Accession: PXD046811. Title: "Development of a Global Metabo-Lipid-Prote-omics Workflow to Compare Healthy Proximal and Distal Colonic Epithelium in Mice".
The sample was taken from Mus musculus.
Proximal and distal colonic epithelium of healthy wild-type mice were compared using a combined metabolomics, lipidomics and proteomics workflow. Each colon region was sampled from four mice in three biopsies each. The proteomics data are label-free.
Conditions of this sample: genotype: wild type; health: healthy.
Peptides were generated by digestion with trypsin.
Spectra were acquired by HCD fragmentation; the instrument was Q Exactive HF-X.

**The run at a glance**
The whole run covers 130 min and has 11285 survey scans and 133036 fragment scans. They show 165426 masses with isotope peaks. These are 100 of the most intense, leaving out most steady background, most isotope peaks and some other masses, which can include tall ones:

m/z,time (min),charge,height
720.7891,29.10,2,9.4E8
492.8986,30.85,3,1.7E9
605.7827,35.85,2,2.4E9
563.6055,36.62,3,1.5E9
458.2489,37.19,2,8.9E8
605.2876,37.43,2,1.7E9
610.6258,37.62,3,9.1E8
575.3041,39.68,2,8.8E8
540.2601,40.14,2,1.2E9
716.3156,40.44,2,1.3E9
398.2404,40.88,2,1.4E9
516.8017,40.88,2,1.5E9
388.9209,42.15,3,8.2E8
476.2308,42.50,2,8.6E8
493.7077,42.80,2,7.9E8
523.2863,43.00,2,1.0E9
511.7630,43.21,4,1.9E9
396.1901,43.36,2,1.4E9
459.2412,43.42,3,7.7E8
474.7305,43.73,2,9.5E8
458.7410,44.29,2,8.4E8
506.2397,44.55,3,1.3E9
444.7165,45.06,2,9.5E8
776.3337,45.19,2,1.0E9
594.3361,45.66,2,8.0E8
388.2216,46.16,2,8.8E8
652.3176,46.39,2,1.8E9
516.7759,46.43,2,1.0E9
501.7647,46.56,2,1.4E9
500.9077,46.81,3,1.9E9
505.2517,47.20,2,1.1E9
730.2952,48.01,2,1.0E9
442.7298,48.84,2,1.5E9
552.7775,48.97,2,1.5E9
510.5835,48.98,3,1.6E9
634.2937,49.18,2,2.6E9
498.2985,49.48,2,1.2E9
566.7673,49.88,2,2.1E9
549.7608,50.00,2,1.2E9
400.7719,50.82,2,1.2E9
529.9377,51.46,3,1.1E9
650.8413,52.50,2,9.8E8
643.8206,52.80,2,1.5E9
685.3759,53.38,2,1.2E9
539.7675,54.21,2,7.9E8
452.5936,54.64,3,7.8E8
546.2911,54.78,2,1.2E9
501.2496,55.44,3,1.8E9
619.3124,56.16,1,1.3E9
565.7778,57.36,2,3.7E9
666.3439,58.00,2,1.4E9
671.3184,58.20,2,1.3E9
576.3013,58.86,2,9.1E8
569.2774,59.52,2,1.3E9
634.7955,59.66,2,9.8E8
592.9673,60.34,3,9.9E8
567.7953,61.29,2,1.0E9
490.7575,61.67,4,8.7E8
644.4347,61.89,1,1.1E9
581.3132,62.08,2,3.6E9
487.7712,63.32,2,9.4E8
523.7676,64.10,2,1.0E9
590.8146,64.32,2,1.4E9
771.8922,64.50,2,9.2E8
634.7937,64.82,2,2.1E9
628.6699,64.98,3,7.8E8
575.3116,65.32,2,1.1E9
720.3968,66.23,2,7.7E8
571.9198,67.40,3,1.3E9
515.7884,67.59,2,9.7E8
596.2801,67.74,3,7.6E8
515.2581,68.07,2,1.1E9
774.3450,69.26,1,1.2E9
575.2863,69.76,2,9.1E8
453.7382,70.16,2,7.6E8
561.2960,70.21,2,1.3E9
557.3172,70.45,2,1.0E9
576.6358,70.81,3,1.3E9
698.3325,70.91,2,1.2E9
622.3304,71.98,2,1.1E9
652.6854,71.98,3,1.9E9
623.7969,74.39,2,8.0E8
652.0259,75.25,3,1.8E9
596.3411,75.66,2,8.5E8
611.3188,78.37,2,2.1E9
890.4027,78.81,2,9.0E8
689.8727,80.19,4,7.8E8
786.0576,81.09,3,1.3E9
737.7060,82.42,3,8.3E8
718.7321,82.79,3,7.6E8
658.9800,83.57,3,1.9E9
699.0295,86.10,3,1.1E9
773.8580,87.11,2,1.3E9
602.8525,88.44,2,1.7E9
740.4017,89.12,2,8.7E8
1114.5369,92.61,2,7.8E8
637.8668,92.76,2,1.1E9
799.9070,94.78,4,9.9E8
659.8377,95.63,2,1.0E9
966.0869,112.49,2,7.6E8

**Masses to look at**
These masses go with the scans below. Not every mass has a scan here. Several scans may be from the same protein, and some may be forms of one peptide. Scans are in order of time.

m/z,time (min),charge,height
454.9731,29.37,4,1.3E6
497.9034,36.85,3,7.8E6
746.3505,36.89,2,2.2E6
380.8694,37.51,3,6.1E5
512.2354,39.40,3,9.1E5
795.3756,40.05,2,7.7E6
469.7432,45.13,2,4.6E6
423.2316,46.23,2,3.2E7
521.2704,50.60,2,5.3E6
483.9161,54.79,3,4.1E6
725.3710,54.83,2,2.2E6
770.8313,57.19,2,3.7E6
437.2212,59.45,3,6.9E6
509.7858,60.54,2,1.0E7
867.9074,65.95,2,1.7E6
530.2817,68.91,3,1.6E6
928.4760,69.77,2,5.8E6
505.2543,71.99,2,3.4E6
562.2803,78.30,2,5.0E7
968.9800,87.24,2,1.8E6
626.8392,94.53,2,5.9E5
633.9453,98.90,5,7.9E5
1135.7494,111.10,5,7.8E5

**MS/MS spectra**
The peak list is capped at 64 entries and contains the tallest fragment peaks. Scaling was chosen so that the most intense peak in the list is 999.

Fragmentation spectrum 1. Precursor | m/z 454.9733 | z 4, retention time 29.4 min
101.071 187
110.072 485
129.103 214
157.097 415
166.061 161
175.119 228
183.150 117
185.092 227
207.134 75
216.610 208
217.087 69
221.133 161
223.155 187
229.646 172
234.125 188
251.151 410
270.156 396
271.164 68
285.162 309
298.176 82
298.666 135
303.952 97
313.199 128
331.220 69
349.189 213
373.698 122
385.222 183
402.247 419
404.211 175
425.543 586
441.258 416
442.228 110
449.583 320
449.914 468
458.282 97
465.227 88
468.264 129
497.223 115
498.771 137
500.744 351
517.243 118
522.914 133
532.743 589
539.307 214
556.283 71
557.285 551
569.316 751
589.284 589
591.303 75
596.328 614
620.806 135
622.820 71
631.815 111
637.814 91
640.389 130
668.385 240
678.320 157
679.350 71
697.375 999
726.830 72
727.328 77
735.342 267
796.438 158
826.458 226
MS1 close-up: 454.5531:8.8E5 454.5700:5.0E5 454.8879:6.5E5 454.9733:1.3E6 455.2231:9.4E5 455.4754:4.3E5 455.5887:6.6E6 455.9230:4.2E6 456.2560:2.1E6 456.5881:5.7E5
Candidate peptides:
1. LHPNDEDIHTANERR: 0.99
Annotated peaks: Imm-H at 110.072, y1 at 175.119, a2 at 223.155, b2 at 251.151, y2 at 331.220, y6 2+ at 373.698, y7 2+ at 442.228, y8 2+ at 498.771, y13 3+ at 522.914, y9 2+ at 556.283, y4-NH3 at 557.285, y10 2+ at 620.806, y11 2+ at 678.320, y12-NH3 2+ at 726.830, y12-NH3 2+ isotope at 727.328, y12 2+ at 735.342
Further peaks fit a co-eluting peptide: RGVQQVTGHGGLR (3+, m/z 455.59): b3 at 313.199, y4 at 402.247, b4 at 441.258, y5 at 539.307, b5 at 569.316, y6 at 596.328, b6 at 668.385, y7 at 697.375, y8 at 796.438, b8 at 826.458

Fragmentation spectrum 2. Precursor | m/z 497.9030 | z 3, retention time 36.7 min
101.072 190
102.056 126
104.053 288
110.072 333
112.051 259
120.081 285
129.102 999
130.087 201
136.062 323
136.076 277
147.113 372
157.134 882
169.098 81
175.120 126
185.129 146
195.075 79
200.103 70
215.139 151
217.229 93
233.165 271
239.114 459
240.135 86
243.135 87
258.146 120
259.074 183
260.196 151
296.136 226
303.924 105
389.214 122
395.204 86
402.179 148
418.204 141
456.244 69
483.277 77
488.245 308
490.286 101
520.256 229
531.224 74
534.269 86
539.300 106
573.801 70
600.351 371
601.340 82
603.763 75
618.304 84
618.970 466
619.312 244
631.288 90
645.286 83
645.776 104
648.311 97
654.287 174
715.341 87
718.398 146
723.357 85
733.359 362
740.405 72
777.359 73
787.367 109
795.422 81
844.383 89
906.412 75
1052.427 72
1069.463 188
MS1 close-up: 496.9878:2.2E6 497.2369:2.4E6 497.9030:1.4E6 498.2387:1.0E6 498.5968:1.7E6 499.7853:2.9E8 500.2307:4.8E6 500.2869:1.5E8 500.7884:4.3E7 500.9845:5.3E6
Candidate peptides:
1. AITHYEEQMNQK: 0.99
Annotated peaks: Imm-Q at 101.072, Imm-E at 102.056, Imm-M at 104.053, Imm-H at 110.072, y1-H2O at 129.102, y1-NH3 at 130.087, Imm-Y at 136.076, y1 at 147.113, a2 at 157.134, b2 at 185.129, y2-NH3 at 258.146, y3 at 389.214, int. THY at 402.179, y4 at 520.256, int. THYE at 531.224, y9 2+ at 603.763, y5-NH3 at 631.288, y10-H2O 2+ at 645.286, y10-NH3 2+ at 645.776, y5 at 648.311, y10 2+ at 654.287, b6 at 715.341, y6 at 777.359, b7 at 844.383, y8-NH3 at 1052.427, y8 at 1069.463

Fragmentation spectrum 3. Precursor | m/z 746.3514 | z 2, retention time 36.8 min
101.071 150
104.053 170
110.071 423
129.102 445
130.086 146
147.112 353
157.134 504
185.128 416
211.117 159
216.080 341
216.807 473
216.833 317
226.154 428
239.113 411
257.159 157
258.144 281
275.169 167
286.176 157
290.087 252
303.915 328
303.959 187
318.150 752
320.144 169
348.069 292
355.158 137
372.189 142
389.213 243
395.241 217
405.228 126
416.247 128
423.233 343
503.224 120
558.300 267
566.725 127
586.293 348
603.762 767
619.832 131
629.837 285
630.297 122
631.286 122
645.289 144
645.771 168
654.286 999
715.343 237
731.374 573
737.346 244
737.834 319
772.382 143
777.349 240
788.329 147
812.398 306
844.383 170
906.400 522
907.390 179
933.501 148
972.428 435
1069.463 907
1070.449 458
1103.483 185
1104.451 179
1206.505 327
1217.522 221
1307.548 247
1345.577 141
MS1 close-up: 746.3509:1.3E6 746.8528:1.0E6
The same neutral mass as scan 2, in a different charge state and at about the same time. Recurring here: that scan's b6, b7, y1, y3, y6, y8, y9 2+ and y10 2+.
Candidate peptides:
1. AITHYEEQMNQK: 0.99
Annotated peaks: Imm-Q at 101.071, Imm-M at 104.053, Imm-H at 110.071, y1-H2O at 129.102, y1-NH3 at 130.086, y1 at 147.112, a2 at 157.134, b2 at 185.128, int. TH-CO at 211.117, int. TH at 239.113, y2-H2O at 257.159, y2-NH3 at 258.144, y2 at 275.169, b3 at 286.176, y3-NH3 at 372.189, y3 at 389.213, a4 at 395.241, b4-H2O at 405.228, b4 at 423.233, y4-NH3 at 503.224, a5 at 558.300, b5 at 586.293, y9 2+ at 603.762, y5-NH3 at 631.286, y10-H2O 2+ at 645.289, y10-NH3 2+ at 645.771, y10 2+ at 654.286, b6 at 715.343, prec-H2O 2+ at 737.346, prec-NH3 2+ at 737.834, y6 at 777.349, b7 at 844.383, y7 at 906.400, b8 at 972.428, y8 at 1069.463, b9 at 1103.483, y9 at 1206.505, b10 at 1217.522, y10 at 1307.548, b11 at 1345.577

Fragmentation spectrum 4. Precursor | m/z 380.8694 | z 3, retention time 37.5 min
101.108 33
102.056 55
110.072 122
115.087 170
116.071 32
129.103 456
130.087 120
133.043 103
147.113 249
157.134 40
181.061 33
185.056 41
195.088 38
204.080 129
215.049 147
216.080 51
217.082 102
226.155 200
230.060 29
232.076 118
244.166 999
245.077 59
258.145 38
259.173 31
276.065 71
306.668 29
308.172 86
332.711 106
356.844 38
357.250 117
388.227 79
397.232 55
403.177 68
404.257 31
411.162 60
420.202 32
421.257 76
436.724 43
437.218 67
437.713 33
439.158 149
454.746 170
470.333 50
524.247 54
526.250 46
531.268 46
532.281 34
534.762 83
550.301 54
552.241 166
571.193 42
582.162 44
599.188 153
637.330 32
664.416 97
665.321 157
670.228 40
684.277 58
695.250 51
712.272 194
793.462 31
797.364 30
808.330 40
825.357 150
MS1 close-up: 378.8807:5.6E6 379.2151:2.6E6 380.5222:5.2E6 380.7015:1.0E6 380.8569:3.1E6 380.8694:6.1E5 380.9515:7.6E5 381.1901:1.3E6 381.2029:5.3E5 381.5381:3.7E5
Candidate peptides:
1. EAFEFLKEK: 0.90
Annotated peaks: Imm-K at 101.108, a1 at 102.056, y1-H2O at 129.103, y1-NH3 at 130.087, y1 at 147.113, y2-H2O at 258.145, y4 2+ at 259.173, y5 2+ at 332.711, y6-H2O 2+ at 388.227, y6 2+ at 397.232, y3 at 404.257, y5 at 664.416, y6 at 793.462

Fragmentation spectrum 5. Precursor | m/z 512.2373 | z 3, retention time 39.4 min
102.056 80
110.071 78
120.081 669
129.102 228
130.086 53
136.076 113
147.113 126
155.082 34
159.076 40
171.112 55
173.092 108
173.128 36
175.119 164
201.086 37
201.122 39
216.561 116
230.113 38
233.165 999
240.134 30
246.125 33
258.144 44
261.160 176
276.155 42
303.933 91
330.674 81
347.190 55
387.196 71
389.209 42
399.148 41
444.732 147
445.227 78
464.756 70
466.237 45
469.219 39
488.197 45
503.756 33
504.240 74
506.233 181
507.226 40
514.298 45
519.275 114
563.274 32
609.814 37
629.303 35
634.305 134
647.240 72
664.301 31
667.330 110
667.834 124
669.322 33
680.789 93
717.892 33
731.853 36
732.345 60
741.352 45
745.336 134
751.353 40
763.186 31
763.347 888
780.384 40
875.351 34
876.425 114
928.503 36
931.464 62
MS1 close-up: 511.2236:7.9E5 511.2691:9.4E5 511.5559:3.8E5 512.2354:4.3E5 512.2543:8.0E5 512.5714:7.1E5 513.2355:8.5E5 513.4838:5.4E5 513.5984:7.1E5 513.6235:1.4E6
Candidate peptides:
1. EMDRDLDRDVDR: 0.90
Annotated peaks: a1 at 102.056, y1 at 175.119, y5 2+ at 330.674, y9 3+ at 387.196, y3 at 389.209, y7 2+ at 444.732, y11 3+ at 469.219, y4 at 504.240, prec-H2O 3+ at 506.233, b8-H2O 2+ at 507.226, y10-NH3 2+ at 629.303, b5 at 647.240, b11 2+ at 680.789, b7 at 875.351
Further peaks fit a co-eluting peptide: FIEDTAAEK (2+, m/z 512.25): y1 at 147.113, b2 at 261.160, y2 at 276.155, y3 at 347.190, y5 at 519.275, y6 at 634.305, y7 at 763.347, y8 at 876.425

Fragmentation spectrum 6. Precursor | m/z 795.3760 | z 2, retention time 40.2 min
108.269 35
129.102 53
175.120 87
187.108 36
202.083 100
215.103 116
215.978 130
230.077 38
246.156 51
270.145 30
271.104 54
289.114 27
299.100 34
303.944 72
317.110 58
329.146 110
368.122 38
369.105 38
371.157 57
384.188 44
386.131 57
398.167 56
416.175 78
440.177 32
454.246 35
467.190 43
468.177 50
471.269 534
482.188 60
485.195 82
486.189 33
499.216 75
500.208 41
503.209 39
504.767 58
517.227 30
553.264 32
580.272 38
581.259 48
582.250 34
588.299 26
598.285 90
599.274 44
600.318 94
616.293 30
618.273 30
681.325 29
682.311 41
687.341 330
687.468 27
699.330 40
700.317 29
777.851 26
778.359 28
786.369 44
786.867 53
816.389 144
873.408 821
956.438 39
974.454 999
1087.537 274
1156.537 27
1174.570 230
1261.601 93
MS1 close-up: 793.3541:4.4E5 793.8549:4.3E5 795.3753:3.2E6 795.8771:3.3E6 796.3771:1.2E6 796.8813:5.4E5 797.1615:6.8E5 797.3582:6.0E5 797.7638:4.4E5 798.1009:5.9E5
Candidate peptides:
1. VDNSSLTGESEPQAR: 0.99
Annotated peaks: y1 at 175.120, a2 at 187.108, int. NS at 202.083, b2 at 215.103, int. DN at 230.077, y2 at 246.156, int. NSS-H2O at 271.104, int. NSS at 289.114, int. DNS-H2O at 299.100, int. DNS at 317.110, b3 at 329.146, b4-H2O at 398.167, b4 at 416.175, y4 at 471.269, b5-H2O at 485.195, b5 at 503.209, a6 at 588.299, b6-H2O at 598.285, b6-NH3 at 599.274, b6 at 616.293, y6 at 687.341, b7-H2O at 699.330, b7-NH3 at 700.317, prec-H2O 2+ at 786.369, prec-NH3 2+ at 786.867, y7 at 816.389, y8 at 873.408, y9-H2O at 956.438, y9 at 974.454, y10 at 1087.537, y11 at 1174.570, y12 at 1261.601

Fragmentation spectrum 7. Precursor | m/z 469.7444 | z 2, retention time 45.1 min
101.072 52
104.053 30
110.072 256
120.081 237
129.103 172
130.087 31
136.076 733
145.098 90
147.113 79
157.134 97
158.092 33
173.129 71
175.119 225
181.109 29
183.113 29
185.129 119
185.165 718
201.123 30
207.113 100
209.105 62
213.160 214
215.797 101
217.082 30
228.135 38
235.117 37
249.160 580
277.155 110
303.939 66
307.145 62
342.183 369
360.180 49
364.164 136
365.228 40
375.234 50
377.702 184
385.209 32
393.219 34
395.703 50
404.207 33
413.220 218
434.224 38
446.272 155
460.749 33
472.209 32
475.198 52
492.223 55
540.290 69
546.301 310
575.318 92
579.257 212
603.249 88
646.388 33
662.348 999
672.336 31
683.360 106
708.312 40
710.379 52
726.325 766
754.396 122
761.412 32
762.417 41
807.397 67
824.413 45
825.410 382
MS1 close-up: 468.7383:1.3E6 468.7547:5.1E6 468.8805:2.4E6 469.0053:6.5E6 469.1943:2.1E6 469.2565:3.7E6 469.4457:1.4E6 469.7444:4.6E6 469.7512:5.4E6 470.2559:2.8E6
Candidate peptides:
1. LVFSQGC(+57.02)K: 0.99
Annotated peaks: Imm-Q at 101.072, Imm-F at 120.081, y1-H2O at 129.103, y1-NH3 at 130.087, y1 at 147.113, a2 at 185.165, b2 at 213.160, y2 at 307.145, y3 at 364.164, y4-NH3 at 475.198, y4 at 492.223, b5 at 575.318, y5 at 579.257, y6-H2O at 708.312, y6 at 726.325
Further peaks fit a co-eluting peptide: TARPNITDNKDGTITVR (4+, m/z 468.76): y1 at 175.119, y3 at 375.234, b5 at 540.290, y6 at 646.388, y7 at 761.412

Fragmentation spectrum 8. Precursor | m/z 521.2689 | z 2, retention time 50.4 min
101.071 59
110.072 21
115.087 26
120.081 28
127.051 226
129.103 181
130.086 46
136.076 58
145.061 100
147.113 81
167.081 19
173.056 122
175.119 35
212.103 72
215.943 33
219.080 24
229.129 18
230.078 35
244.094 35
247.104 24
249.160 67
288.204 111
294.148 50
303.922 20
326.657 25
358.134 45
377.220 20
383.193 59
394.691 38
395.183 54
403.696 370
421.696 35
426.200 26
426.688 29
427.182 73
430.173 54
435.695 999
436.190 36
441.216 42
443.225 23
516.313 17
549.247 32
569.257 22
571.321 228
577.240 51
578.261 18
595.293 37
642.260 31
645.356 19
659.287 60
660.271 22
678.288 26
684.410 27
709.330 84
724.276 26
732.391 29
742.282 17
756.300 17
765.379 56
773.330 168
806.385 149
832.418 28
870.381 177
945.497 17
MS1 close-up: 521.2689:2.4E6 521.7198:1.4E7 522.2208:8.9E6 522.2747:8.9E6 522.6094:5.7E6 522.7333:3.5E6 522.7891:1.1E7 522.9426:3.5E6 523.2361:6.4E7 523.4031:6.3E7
Candidate peptides:
1. GGDQIPADIR: 0.90
Annotated peaks: Imm-Q at 101.071, y1 at 175.119, b3 at 230.078, y2 at 288.204, b4 at 358.134, y5 at 571.321, y6 at 684.410

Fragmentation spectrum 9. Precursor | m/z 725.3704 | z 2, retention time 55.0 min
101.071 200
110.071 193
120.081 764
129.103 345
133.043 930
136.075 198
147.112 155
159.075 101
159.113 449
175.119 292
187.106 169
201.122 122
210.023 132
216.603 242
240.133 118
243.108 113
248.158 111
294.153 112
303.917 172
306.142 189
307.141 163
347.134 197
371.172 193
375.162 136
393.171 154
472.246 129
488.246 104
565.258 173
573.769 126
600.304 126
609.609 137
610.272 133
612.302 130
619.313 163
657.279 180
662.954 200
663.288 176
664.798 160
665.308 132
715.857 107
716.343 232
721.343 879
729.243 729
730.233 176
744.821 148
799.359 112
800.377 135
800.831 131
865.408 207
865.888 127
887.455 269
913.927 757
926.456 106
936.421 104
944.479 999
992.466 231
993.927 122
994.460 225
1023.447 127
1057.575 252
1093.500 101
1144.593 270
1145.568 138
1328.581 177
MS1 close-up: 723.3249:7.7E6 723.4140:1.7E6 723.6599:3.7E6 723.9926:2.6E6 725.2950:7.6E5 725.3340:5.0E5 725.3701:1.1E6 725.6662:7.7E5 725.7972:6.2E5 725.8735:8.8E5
Candidate peptides:
1. TGFSLGSTVQSHTK: 0.99
Annotated peaks: Imm-Q at 101.071, Imm-H at 110.071, Imm-F at 120.081, y1-H2O at 129.103, y1 at 147.112, b2 at 159.075, y2 at 248.158, b3 at 306.142, b4-H2O at 375.162, b4 at 393.171, y4 at 472.246, b5-H2O at 488.246, y5 at 600.304, y8 at 887.455, y9-H2O at 926.456, y9 at 944.479, y10 at 1057.575, y11 at 1144.593

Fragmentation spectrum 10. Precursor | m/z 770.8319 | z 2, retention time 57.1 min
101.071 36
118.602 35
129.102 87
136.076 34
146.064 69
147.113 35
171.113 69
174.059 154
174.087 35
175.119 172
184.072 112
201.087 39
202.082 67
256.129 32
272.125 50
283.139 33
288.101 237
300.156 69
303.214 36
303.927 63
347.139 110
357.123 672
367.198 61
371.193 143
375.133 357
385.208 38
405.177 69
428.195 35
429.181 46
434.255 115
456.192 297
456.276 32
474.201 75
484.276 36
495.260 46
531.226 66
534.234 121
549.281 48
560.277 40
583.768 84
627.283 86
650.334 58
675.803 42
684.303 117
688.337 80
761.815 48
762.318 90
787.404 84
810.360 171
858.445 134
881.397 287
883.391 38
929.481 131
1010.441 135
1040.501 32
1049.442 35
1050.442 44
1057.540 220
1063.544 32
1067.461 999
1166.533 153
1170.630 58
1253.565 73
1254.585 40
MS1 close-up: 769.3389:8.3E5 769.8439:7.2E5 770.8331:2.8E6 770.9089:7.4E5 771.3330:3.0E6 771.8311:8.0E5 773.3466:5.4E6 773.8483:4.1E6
Candidate peptides:
1. (+42.01)-MNSVGEAC(+57.02)TDMKR: 0.99
Annotated peaks: a1 at 146.064, b1 at 174.059, int. NS-CO at 174.087, y1 at 175.119, int. NS-H2O at 184.072, int. EA at 201.087, int. NS at 202.082, b2 at 288.101, y2 at 303.214, a3 at 347.139, b3-H2O at 357.123, b3 at 375.133, y3 at 434.255, b4-H2O at 456.192, b4 at 474.201, b5 at 531.226, y9 2+ at 534.234, y4 at 549.281, y10 2+ at 583.768, y11 2+ at 627.283, y5 at 650.334, y12 2+ at 684.303, prec-NH3 2+ at 762.318, y6 at 810.360, y7 at 881.397, y8 at 1010.441, y9-H2O at 1049.442, y9-NH3 at 1050.442, y9 at 1067.461, y10 at 1166.533, y11 at 1253.565

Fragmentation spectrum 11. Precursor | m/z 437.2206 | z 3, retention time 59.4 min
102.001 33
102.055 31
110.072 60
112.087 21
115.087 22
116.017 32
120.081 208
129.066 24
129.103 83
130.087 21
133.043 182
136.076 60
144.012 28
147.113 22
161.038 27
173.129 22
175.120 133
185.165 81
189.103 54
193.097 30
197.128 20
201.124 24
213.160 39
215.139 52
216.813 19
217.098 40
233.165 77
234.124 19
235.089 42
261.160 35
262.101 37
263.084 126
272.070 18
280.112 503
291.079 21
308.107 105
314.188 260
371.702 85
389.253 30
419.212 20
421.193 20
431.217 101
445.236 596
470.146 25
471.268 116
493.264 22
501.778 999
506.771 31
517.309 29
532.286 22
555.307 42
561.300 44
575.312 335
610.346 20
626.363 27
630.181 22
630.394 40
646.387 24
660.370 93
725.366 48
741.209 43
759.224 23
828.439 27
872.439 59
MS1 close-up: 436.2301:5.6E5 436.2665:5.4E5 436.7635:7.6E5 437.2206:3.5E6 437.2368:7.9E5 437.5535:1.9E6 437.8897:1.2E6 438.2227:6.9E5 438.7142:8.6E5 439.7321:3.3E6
Candidate peptides:
1. C(+57.02)FIFDRPAQR: 0.99
Annotated peaks: Imm-R-NH3 at 112.087, Imm-F at 120.081, a1 at 133.043, y1 at 175.120, int. FI-CO at 233.165, int. FI at 261.160, a2 at 280.112, b2 at 308.107, y5 2+ at 314.188, y6 2+ at 371.702, b3 at 421.193, prec-H2O 3+ at 431.217, y7 2+ at 445.236, y4 at 471.268, y8-NH3 2+ at 493.264, y8 2+ at 501.778, int. IFDR at 532.286, y9 2+ at 575.312, y5-NH3 at 610.346, y6-NH3 at 725.366, y7-NH3 at 872.439

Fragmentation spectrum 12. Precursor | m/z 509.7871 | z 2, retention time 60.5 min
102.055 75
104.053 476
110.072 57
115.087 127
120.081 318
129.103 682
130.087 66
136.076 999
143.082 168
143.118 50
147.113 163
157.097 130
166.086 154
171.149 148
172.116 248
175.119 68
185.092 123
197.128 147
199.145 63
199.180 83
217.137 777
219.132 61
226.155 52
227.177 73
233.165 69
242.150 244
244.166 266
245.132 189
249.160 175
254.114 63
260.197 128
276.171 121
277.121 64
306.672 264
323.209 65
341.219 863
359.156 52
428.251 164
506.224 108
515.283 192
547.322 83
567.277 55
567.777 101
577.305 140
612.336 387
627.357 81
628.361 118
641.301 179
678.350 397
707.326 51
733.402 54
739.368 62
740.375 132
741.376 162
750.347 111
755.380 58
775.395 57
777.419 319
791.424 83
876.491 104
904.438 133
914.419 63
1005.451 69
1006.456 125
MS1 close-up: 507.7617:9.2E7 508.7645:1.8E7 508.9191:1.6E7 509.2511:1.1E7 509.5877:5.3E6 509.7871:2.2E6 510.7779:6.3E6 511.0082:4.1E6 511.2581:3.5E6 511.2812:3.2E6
Candidate peptides:
1. AAVVTGMELK: 0.99
Annotated peaks: Imm-E at 102.055, Imm-M at 104.053, a2 at 115.087, y1-H2O at 129.103, y1-NH3 at 130.087, b2 at 143.082, y1 at 147.113, b3 at 242.150, y2 at 260.197, b4-H2O at 323.209, b4 at 341.219, y5 at 577.305, y6 at 678.350, y7 at 777.419, y8 at 876.491
Further peaks fit a co-eluting peptide: MLFKDDYPSSPPK (3+, m/z 508.92): y2 at 244.166, b2 at 245.132, y4 at 428.251, y5 at 515.283, y6 at 612.336, b6 at 750.347, y7 at 775.395, y9 at 1005.451

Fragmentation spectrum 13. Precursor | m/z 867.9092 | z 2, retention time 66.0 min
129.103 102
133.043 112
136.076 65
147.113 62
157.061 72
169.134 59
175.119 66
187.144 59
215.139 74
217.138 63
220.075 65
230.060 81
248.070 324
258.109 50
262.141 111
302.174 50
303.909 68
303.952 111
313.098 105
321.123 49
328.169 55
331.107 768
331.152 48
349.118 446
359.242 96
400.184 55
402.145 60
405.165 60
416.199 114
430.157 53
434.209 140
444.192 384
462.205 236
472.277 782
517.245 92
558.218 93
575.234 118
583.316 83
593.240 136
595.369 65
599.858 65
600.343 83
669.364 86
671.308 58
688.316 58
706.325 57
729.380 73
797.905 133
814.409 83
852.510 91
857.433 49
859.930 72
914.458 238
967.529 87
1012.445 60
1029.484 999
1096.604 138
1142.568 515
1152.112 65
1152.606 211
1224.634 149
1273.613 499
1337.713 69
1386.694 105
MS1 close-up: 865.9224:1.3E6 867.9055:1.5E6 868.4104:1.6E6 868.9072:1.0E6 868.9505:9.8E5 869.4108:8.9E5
Candidate peptides:
1. C(+57.02)STIMIN(+0.98)GQEQPLDK: 0.99
Annotated peaks: y1-H2O at 129.103, a1 at 133.043, y1 at 147.113, int. TI-CO at 187.144, int. TI at 215.139, a2 at 220.075, b2-H2O at 230.060, b2 at 248.070, int. QE at 258.109, y2 at 262.141, int. STI at 302.174, a3 at 321.123, b3-H2O at 331.107, b3 at 349.118, int. N(+0.98)GQE at 430.157, a4 at 434.209, b4-H2O at 444.192, b4 at 462.205, y4 at 472.277, b5-H2O at 575.234, y5-NH3 at 583.316, b5 at 593.240, y5 at 600.343, b6-H2O at 688.316, b6 at 706.325, y6 at 729.380, y7 at 857.433, y8 at 914.458, y9 at 1029.484, y10 at 1142.568, y11 at 1273.613, y12 at 1386.694

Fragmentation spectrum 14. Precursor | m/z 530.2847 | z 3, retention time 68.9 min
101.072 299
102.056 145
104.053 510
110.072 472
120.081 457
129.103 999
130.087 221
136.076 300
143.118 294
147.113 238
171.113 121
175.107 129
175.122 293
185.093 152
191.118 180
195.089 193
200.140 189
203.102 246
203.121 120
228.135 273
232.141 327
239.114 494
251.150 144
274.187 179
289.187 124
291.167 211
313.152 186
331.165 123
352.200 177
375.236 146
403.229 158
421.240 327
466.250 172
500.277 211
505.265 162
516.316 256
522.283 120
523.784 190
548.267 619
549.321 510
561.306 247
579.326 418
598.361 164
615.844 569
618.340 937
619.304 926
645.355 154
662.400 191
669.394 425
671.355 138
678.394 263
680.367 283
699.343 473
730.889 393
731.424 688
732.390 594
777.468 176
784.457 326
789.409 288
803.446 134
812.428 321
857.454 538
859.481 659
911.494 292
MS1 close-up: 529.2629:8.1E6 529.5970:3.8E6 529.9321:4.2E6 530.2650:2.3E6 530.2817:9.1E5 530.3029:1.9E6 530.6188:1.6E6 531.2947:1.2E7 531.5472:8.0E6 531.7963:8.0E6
Candidate peptides:
1. KADIGIAMGIAGSDAAK: 0.99
Annotated peaks: Imm-M at 104.053, y1-H2O at 129.103, y1-NH3 at 130.087, y1 at 147.113, b2 at 200.140, y3 at 289.187, b6-NH3 2+ at 291.167, y6 at 548.267, b6 at 598.361, y7 at 619.304, b7 at 669.394, y8 at 732.390, y9 at 789.409, b9 at 857.454

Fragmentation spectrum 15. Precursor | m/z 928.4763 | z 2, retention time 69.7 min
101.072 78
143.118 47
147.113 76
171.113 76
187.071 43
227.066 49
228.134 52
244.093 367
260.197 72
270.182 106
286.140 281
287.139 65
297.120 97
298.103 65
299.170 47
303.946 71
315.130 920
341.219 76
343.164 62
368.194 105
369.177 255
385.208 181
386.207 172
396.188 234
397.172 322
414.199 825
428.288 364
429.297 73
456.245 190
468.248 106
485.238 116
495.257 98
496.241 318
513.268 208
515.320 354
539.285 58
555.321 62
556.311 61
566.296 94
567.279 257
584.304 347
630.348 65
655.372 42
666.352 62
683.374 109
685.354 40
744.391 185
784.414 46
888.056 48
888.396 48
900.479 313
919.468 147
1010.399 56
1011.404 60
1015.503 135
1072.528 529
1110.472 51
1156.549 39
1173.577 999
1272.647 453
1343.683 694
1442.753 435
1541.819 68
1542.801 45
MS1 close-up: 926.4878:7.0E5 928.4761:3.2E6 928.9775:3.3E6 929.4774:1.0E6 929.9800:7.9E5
Candidate peptides:
1. QDAVVAVTGDGVNDSPALK: 0.99
Annotated peaks: a1 at 101.072, int. AV-CO at 143.118, y1 at 147.113, int. AV at 171.113, int. DA at 187.071, b2-NH3 at 227.066, b2 at 244.093, y2 at 260.197, int. AVV at 270.182, int. DAV at 286.140, a3 at 287.139, b3-H2O at 297.120, b3-NH3 at 298.103, b3 at 315.130, int. AVVA at 341.219, int. DAVV at 385.208, a4 at 386.207, b4-H2O at 396.188, b4-NH3 at 397.172, b4 at 414.199, y4 at 428.288, b5-H2O at 495.257, b5-NH3 at 496.241, b5 at 513.268, y5 at 515.320, a6 at 556.311, b6-H2O at 566.296, b6-NH3 at 567.279, b6 at 584.304, y6 at 630.348, b7-NH3 at 666.352, b7 at 683.374, y7 at 744.391, y9 at 900.479, prec-H2O 2+ at 919.468, y10 at 1015.503, y11 at 1072.528, y12-NH3 at 1156.549, y12 at 1173.577, y13 at 1272.647, y14 at 1343.683, y15 at 1442.753, y16 at 1541.819

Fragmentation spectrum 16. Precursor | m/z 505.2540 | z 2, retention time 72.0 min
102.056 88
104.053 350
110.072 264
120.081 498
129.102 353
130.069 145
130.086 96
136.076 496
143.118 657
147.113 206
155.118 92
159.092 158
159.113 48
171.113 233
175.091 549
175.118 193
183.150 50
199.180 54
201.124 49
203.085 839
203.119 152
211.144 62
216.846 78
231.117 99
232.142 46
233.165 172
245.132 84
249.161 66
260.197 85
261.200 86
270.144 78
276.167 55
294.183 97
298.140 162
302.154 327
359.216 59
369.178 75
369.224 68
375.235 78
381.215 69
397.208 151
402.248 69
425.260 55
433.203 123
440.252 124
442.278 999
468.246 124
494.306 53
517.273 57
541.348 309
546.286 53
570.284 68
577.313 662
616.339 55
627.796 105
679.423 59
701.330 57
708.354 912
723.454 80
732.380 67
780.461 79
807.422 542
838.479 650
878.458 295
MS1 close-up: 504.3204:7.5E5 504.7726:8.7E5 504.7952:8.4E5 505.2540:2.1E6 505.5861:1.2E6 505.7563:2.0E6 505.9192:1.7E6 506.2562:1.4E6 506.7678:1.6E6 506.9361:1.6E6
Candidate peptides:
1. MAVMAMVTR: 0.99
Annotated peaks: Imm-M at 104.053, a2 at 175.091, y1 at 175.118, b2 at 203.085, y2 at 276.167, b3 at 302.154, y3 at 375.235, y5 at 577.313, y6 at 708.354, y7 at 807.422, y8 at 878.458

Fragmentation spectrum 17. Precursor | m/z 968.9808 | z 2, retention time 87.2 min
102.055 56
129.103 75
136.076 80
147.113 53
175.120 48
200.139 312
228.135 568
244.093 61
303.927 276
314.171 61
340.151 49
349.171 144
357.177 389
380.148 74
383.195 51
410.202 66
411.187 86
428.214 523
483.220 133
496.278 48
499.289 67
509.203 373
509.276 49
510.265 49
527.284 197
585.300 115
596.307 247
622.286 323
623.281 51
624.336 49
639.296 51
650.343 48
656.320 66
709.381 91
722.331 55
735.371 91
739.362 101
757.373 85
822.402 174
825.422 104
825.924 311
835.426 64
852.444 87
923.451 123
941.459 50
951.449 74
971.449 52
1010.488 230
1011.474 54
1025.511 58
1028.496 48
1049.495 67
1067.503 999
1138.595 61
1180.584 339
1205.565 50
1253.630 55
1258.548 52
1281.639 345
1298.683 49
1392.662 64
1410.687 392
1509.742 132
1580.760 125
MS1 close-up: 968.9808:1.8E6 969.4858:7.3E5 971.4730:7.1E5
Candidate peptides:
1. NLEAVETLGSTSIIC(+57.02)SDK: 0.99
Annotated peaks: Imm-E at 102.055, y1-H2O at 129.103, y1 at 147.113, a2 at 200.139, b2 at 228.135, int. LEA at 314.171, b3-NH3 at 340.151, y3 at 349.171, b3 at 357.177, b4-H2O at 410.202, b4-NH3 at 411.187, b4 at 428.214, a5 at 499.289, y4 at 509.203, b5-H2O at 509.276, b5 at 527.284, y5 at 622.286, b6-NH3 at 639.296, b6 at 656.320, y6 at 735.371, b7-H2O at 739.362, b7 at 757.373, y7 at 822.402, b8-H2O at 852.444, y8 at 923.451, y9 at 1010.488, y10-H2O at 1049.495, y10 at 1067.503, y11 at 1180.584, y12 at 1281.639, y13-H2O at 1392.662, y13 at 1410.687, y14 at 1509.742

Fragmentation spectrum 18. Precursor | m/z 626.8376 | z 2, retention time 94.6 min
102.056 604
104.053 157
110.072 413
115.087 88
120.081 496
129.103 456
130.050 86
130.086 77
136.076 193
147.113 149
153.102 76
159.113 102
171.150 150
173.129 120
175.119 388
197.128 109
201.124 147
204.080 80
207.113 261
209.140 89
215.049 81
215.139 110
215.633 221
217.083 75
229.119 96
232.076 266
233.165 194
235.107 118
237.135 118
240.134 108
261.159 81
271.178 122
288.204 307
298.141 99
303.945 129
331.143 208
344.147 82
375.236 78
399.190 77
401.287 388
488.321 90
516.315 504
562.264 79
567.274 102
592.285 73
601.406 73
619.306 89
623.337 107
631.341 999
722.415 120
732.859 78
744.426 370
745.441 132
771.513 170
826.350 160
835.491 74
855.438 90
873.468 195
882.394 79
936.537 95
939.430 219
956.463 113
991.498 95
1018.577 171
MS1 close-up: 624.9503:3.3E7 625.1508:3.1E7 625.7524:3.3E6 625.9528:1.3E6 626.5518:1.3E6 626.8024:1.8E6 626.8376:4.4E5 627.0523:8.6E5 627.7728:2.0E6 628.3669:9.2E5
Candidate peptides:
1. SFSC(+57.02)GLLILSR: 0.98
Annotated peaks: Imm-F at 120.081, y1 at 175.119, a2 at 207.113, b2 at 235.107, y3 at 375.236, y4 at 488.321, y5 at 601.406, y7 at 771.513, y9 at 1018.577

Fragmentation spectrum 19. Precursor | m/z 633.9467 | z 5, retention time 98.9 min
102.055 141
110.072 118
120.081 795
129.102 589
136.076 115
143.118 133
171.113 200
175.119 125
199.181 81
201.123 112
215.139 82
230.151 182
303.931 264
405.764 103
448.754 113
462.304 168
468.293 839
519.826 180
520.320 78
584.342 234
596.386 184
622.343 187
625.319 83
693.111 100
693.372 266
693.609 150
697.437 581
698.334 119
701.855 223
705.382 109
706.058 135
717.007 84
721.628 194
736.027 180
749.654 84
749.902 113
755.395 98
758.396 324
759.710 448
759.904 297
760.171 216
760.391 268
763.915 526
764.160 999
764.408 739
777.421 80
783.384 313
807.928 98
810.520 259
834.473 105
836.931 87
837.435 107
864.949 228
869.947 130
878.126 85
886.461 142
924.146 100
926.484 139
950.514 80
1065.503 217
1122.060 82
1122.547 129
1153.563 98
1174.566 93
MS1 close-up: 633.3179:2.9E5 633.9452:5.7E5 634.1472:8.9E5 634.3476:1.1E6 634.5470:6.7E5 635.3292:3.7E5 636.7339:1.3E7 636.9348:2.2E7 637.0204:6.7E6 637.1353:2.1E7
Candidate peptides:
1. IGILHENFQTLKVEDNFEDIITKPPVR: 0.99
Annotated peaks: Imm-E at 102.055, Imm-H at 110.072, Imm-F at 120.081, a2 at 143.118, b2 at 171.113, y1 at 175.119, y7 2+ at 405.764, y8 2+ at 462.304, y4 at 468.293, y10 2+ at 584.342, y5 at 596.386, y6 at 697.437, y18 3+ at 705.382, b7-NH3 at 760.391, b7 at 777.421, y7 at 810.520, y14 2+ at 836.931, y14 2+ isotope at 837.435, y22 3+ at 878.126, y15 2+ at 886.461, b16 2+ at 926.484, y16 2+ at 950.514, b19 2+ at 1122.060

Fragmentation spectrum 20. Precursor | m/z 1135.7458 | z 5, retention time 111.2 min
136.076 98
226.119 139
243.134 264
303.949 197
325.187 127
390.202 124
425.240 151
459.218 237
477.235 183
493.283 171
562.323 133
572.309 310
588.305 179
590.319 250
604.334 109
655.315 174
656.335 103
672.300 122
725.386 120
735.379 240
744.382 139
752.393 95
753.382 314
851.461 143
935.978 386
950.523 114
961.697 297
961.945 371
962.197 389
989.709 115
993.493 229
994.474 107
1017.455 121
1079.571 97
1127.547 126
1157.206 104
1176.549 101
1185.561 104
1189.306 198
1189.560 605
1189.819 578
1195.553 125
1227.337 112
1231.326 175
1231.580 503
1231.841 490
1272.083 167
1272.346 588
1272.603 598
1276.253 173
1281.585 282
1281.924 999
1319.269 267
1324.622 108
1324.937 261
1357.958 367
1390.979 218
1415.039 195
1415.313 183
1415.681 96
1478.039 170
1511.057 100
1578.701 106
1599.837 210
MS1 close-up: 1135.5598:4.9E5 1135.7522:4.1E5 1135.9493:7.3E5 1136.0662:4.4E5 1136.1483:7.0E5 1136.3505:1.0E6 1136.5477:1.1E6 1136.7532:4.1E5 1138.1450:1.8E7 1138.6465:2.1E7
Candidate peptides: none found

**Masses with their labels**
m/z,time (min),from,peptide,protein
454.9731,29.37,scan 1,LHPNDEDIHTANERR,Asl
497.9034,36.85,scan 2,AITHYEEQMNQK,Gbp2
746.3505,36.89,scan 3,AITHYEEQMNQK,Gbp2
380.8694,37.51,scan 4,EAFEFLKEK,a variant or close relative of Slfn9
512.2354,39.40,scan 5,EMDRDLDRDVDR,Ylpm1
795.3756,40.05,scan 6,VDNSSLTGESEPQAR,Atp12a
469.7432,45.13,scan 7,LVFSQGC(+57.02)K,Atp12a
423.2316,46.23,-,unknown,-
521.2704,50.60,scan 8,GGDQIPADIR,Atp12a (or a close relative)
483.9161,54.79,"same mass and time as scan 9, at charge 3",TGFSLGSTVQSHTK,Gbp2 (or a close relative)
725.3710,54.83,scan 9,TGFSLGSTVQSHTK,Gbp2 (or a close relative)
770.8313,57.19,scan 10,(+42.01)-MNSVGEAC(+57.02)TDMKR,Triap1
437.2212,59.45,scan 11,C(+57.02)FIFDRPAQR,Gbp2
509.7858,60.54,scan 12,AAVVTGMELK,Atp12a
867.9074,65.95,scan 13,C(+57.02)STIMIN(+0.98)GQEQPLDK,Atp12a
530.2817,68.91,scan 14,KADIGIAMGIAGSDAAK,Atp12a
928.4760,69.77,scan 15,QDAVVAVTGDGVNDSPALK,Atp12a
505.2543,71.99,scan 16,MAVMAMVTR,Hddc2
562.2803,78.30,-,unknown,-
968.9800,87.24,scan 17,NLEAVETLGSTSIIC(+57.02)SDK,Atp12a
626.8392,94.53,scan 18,SFSC(+57.02)GLLILSR,Slfn9
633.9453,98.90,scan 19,IGILHENFQTLKVEDNFEDIITKPPVR,Dync1li1
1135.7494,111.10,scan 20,unknown,-

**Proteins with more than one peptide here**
- Scans 2, 3, 9 and 11: 3 peptides of Guanylate-binding protein 2 (Gbp2, Q9Z0E6). These scans cover residues 63-76, 233-242 and 329-340 of its 589 residues. 1 of the peptides could also come from a close relative.
- Scans 4 and 18: 2 peptides of Schlafen family member 9 (Slfn9, B1ARD6) or of its close relatives.
- Scans 6, 7, 8, 12, 13, 14, 15 and 17: 8 peptides of Potassium-transporting ATPase alpha chain 2 (Atp12a, Q9Z1W8). These scans cover residues 206-238, 371-388, 529-543, 673-682 and 719-754 of its 1035 residues. 1 of the peptides could also come from a close relative.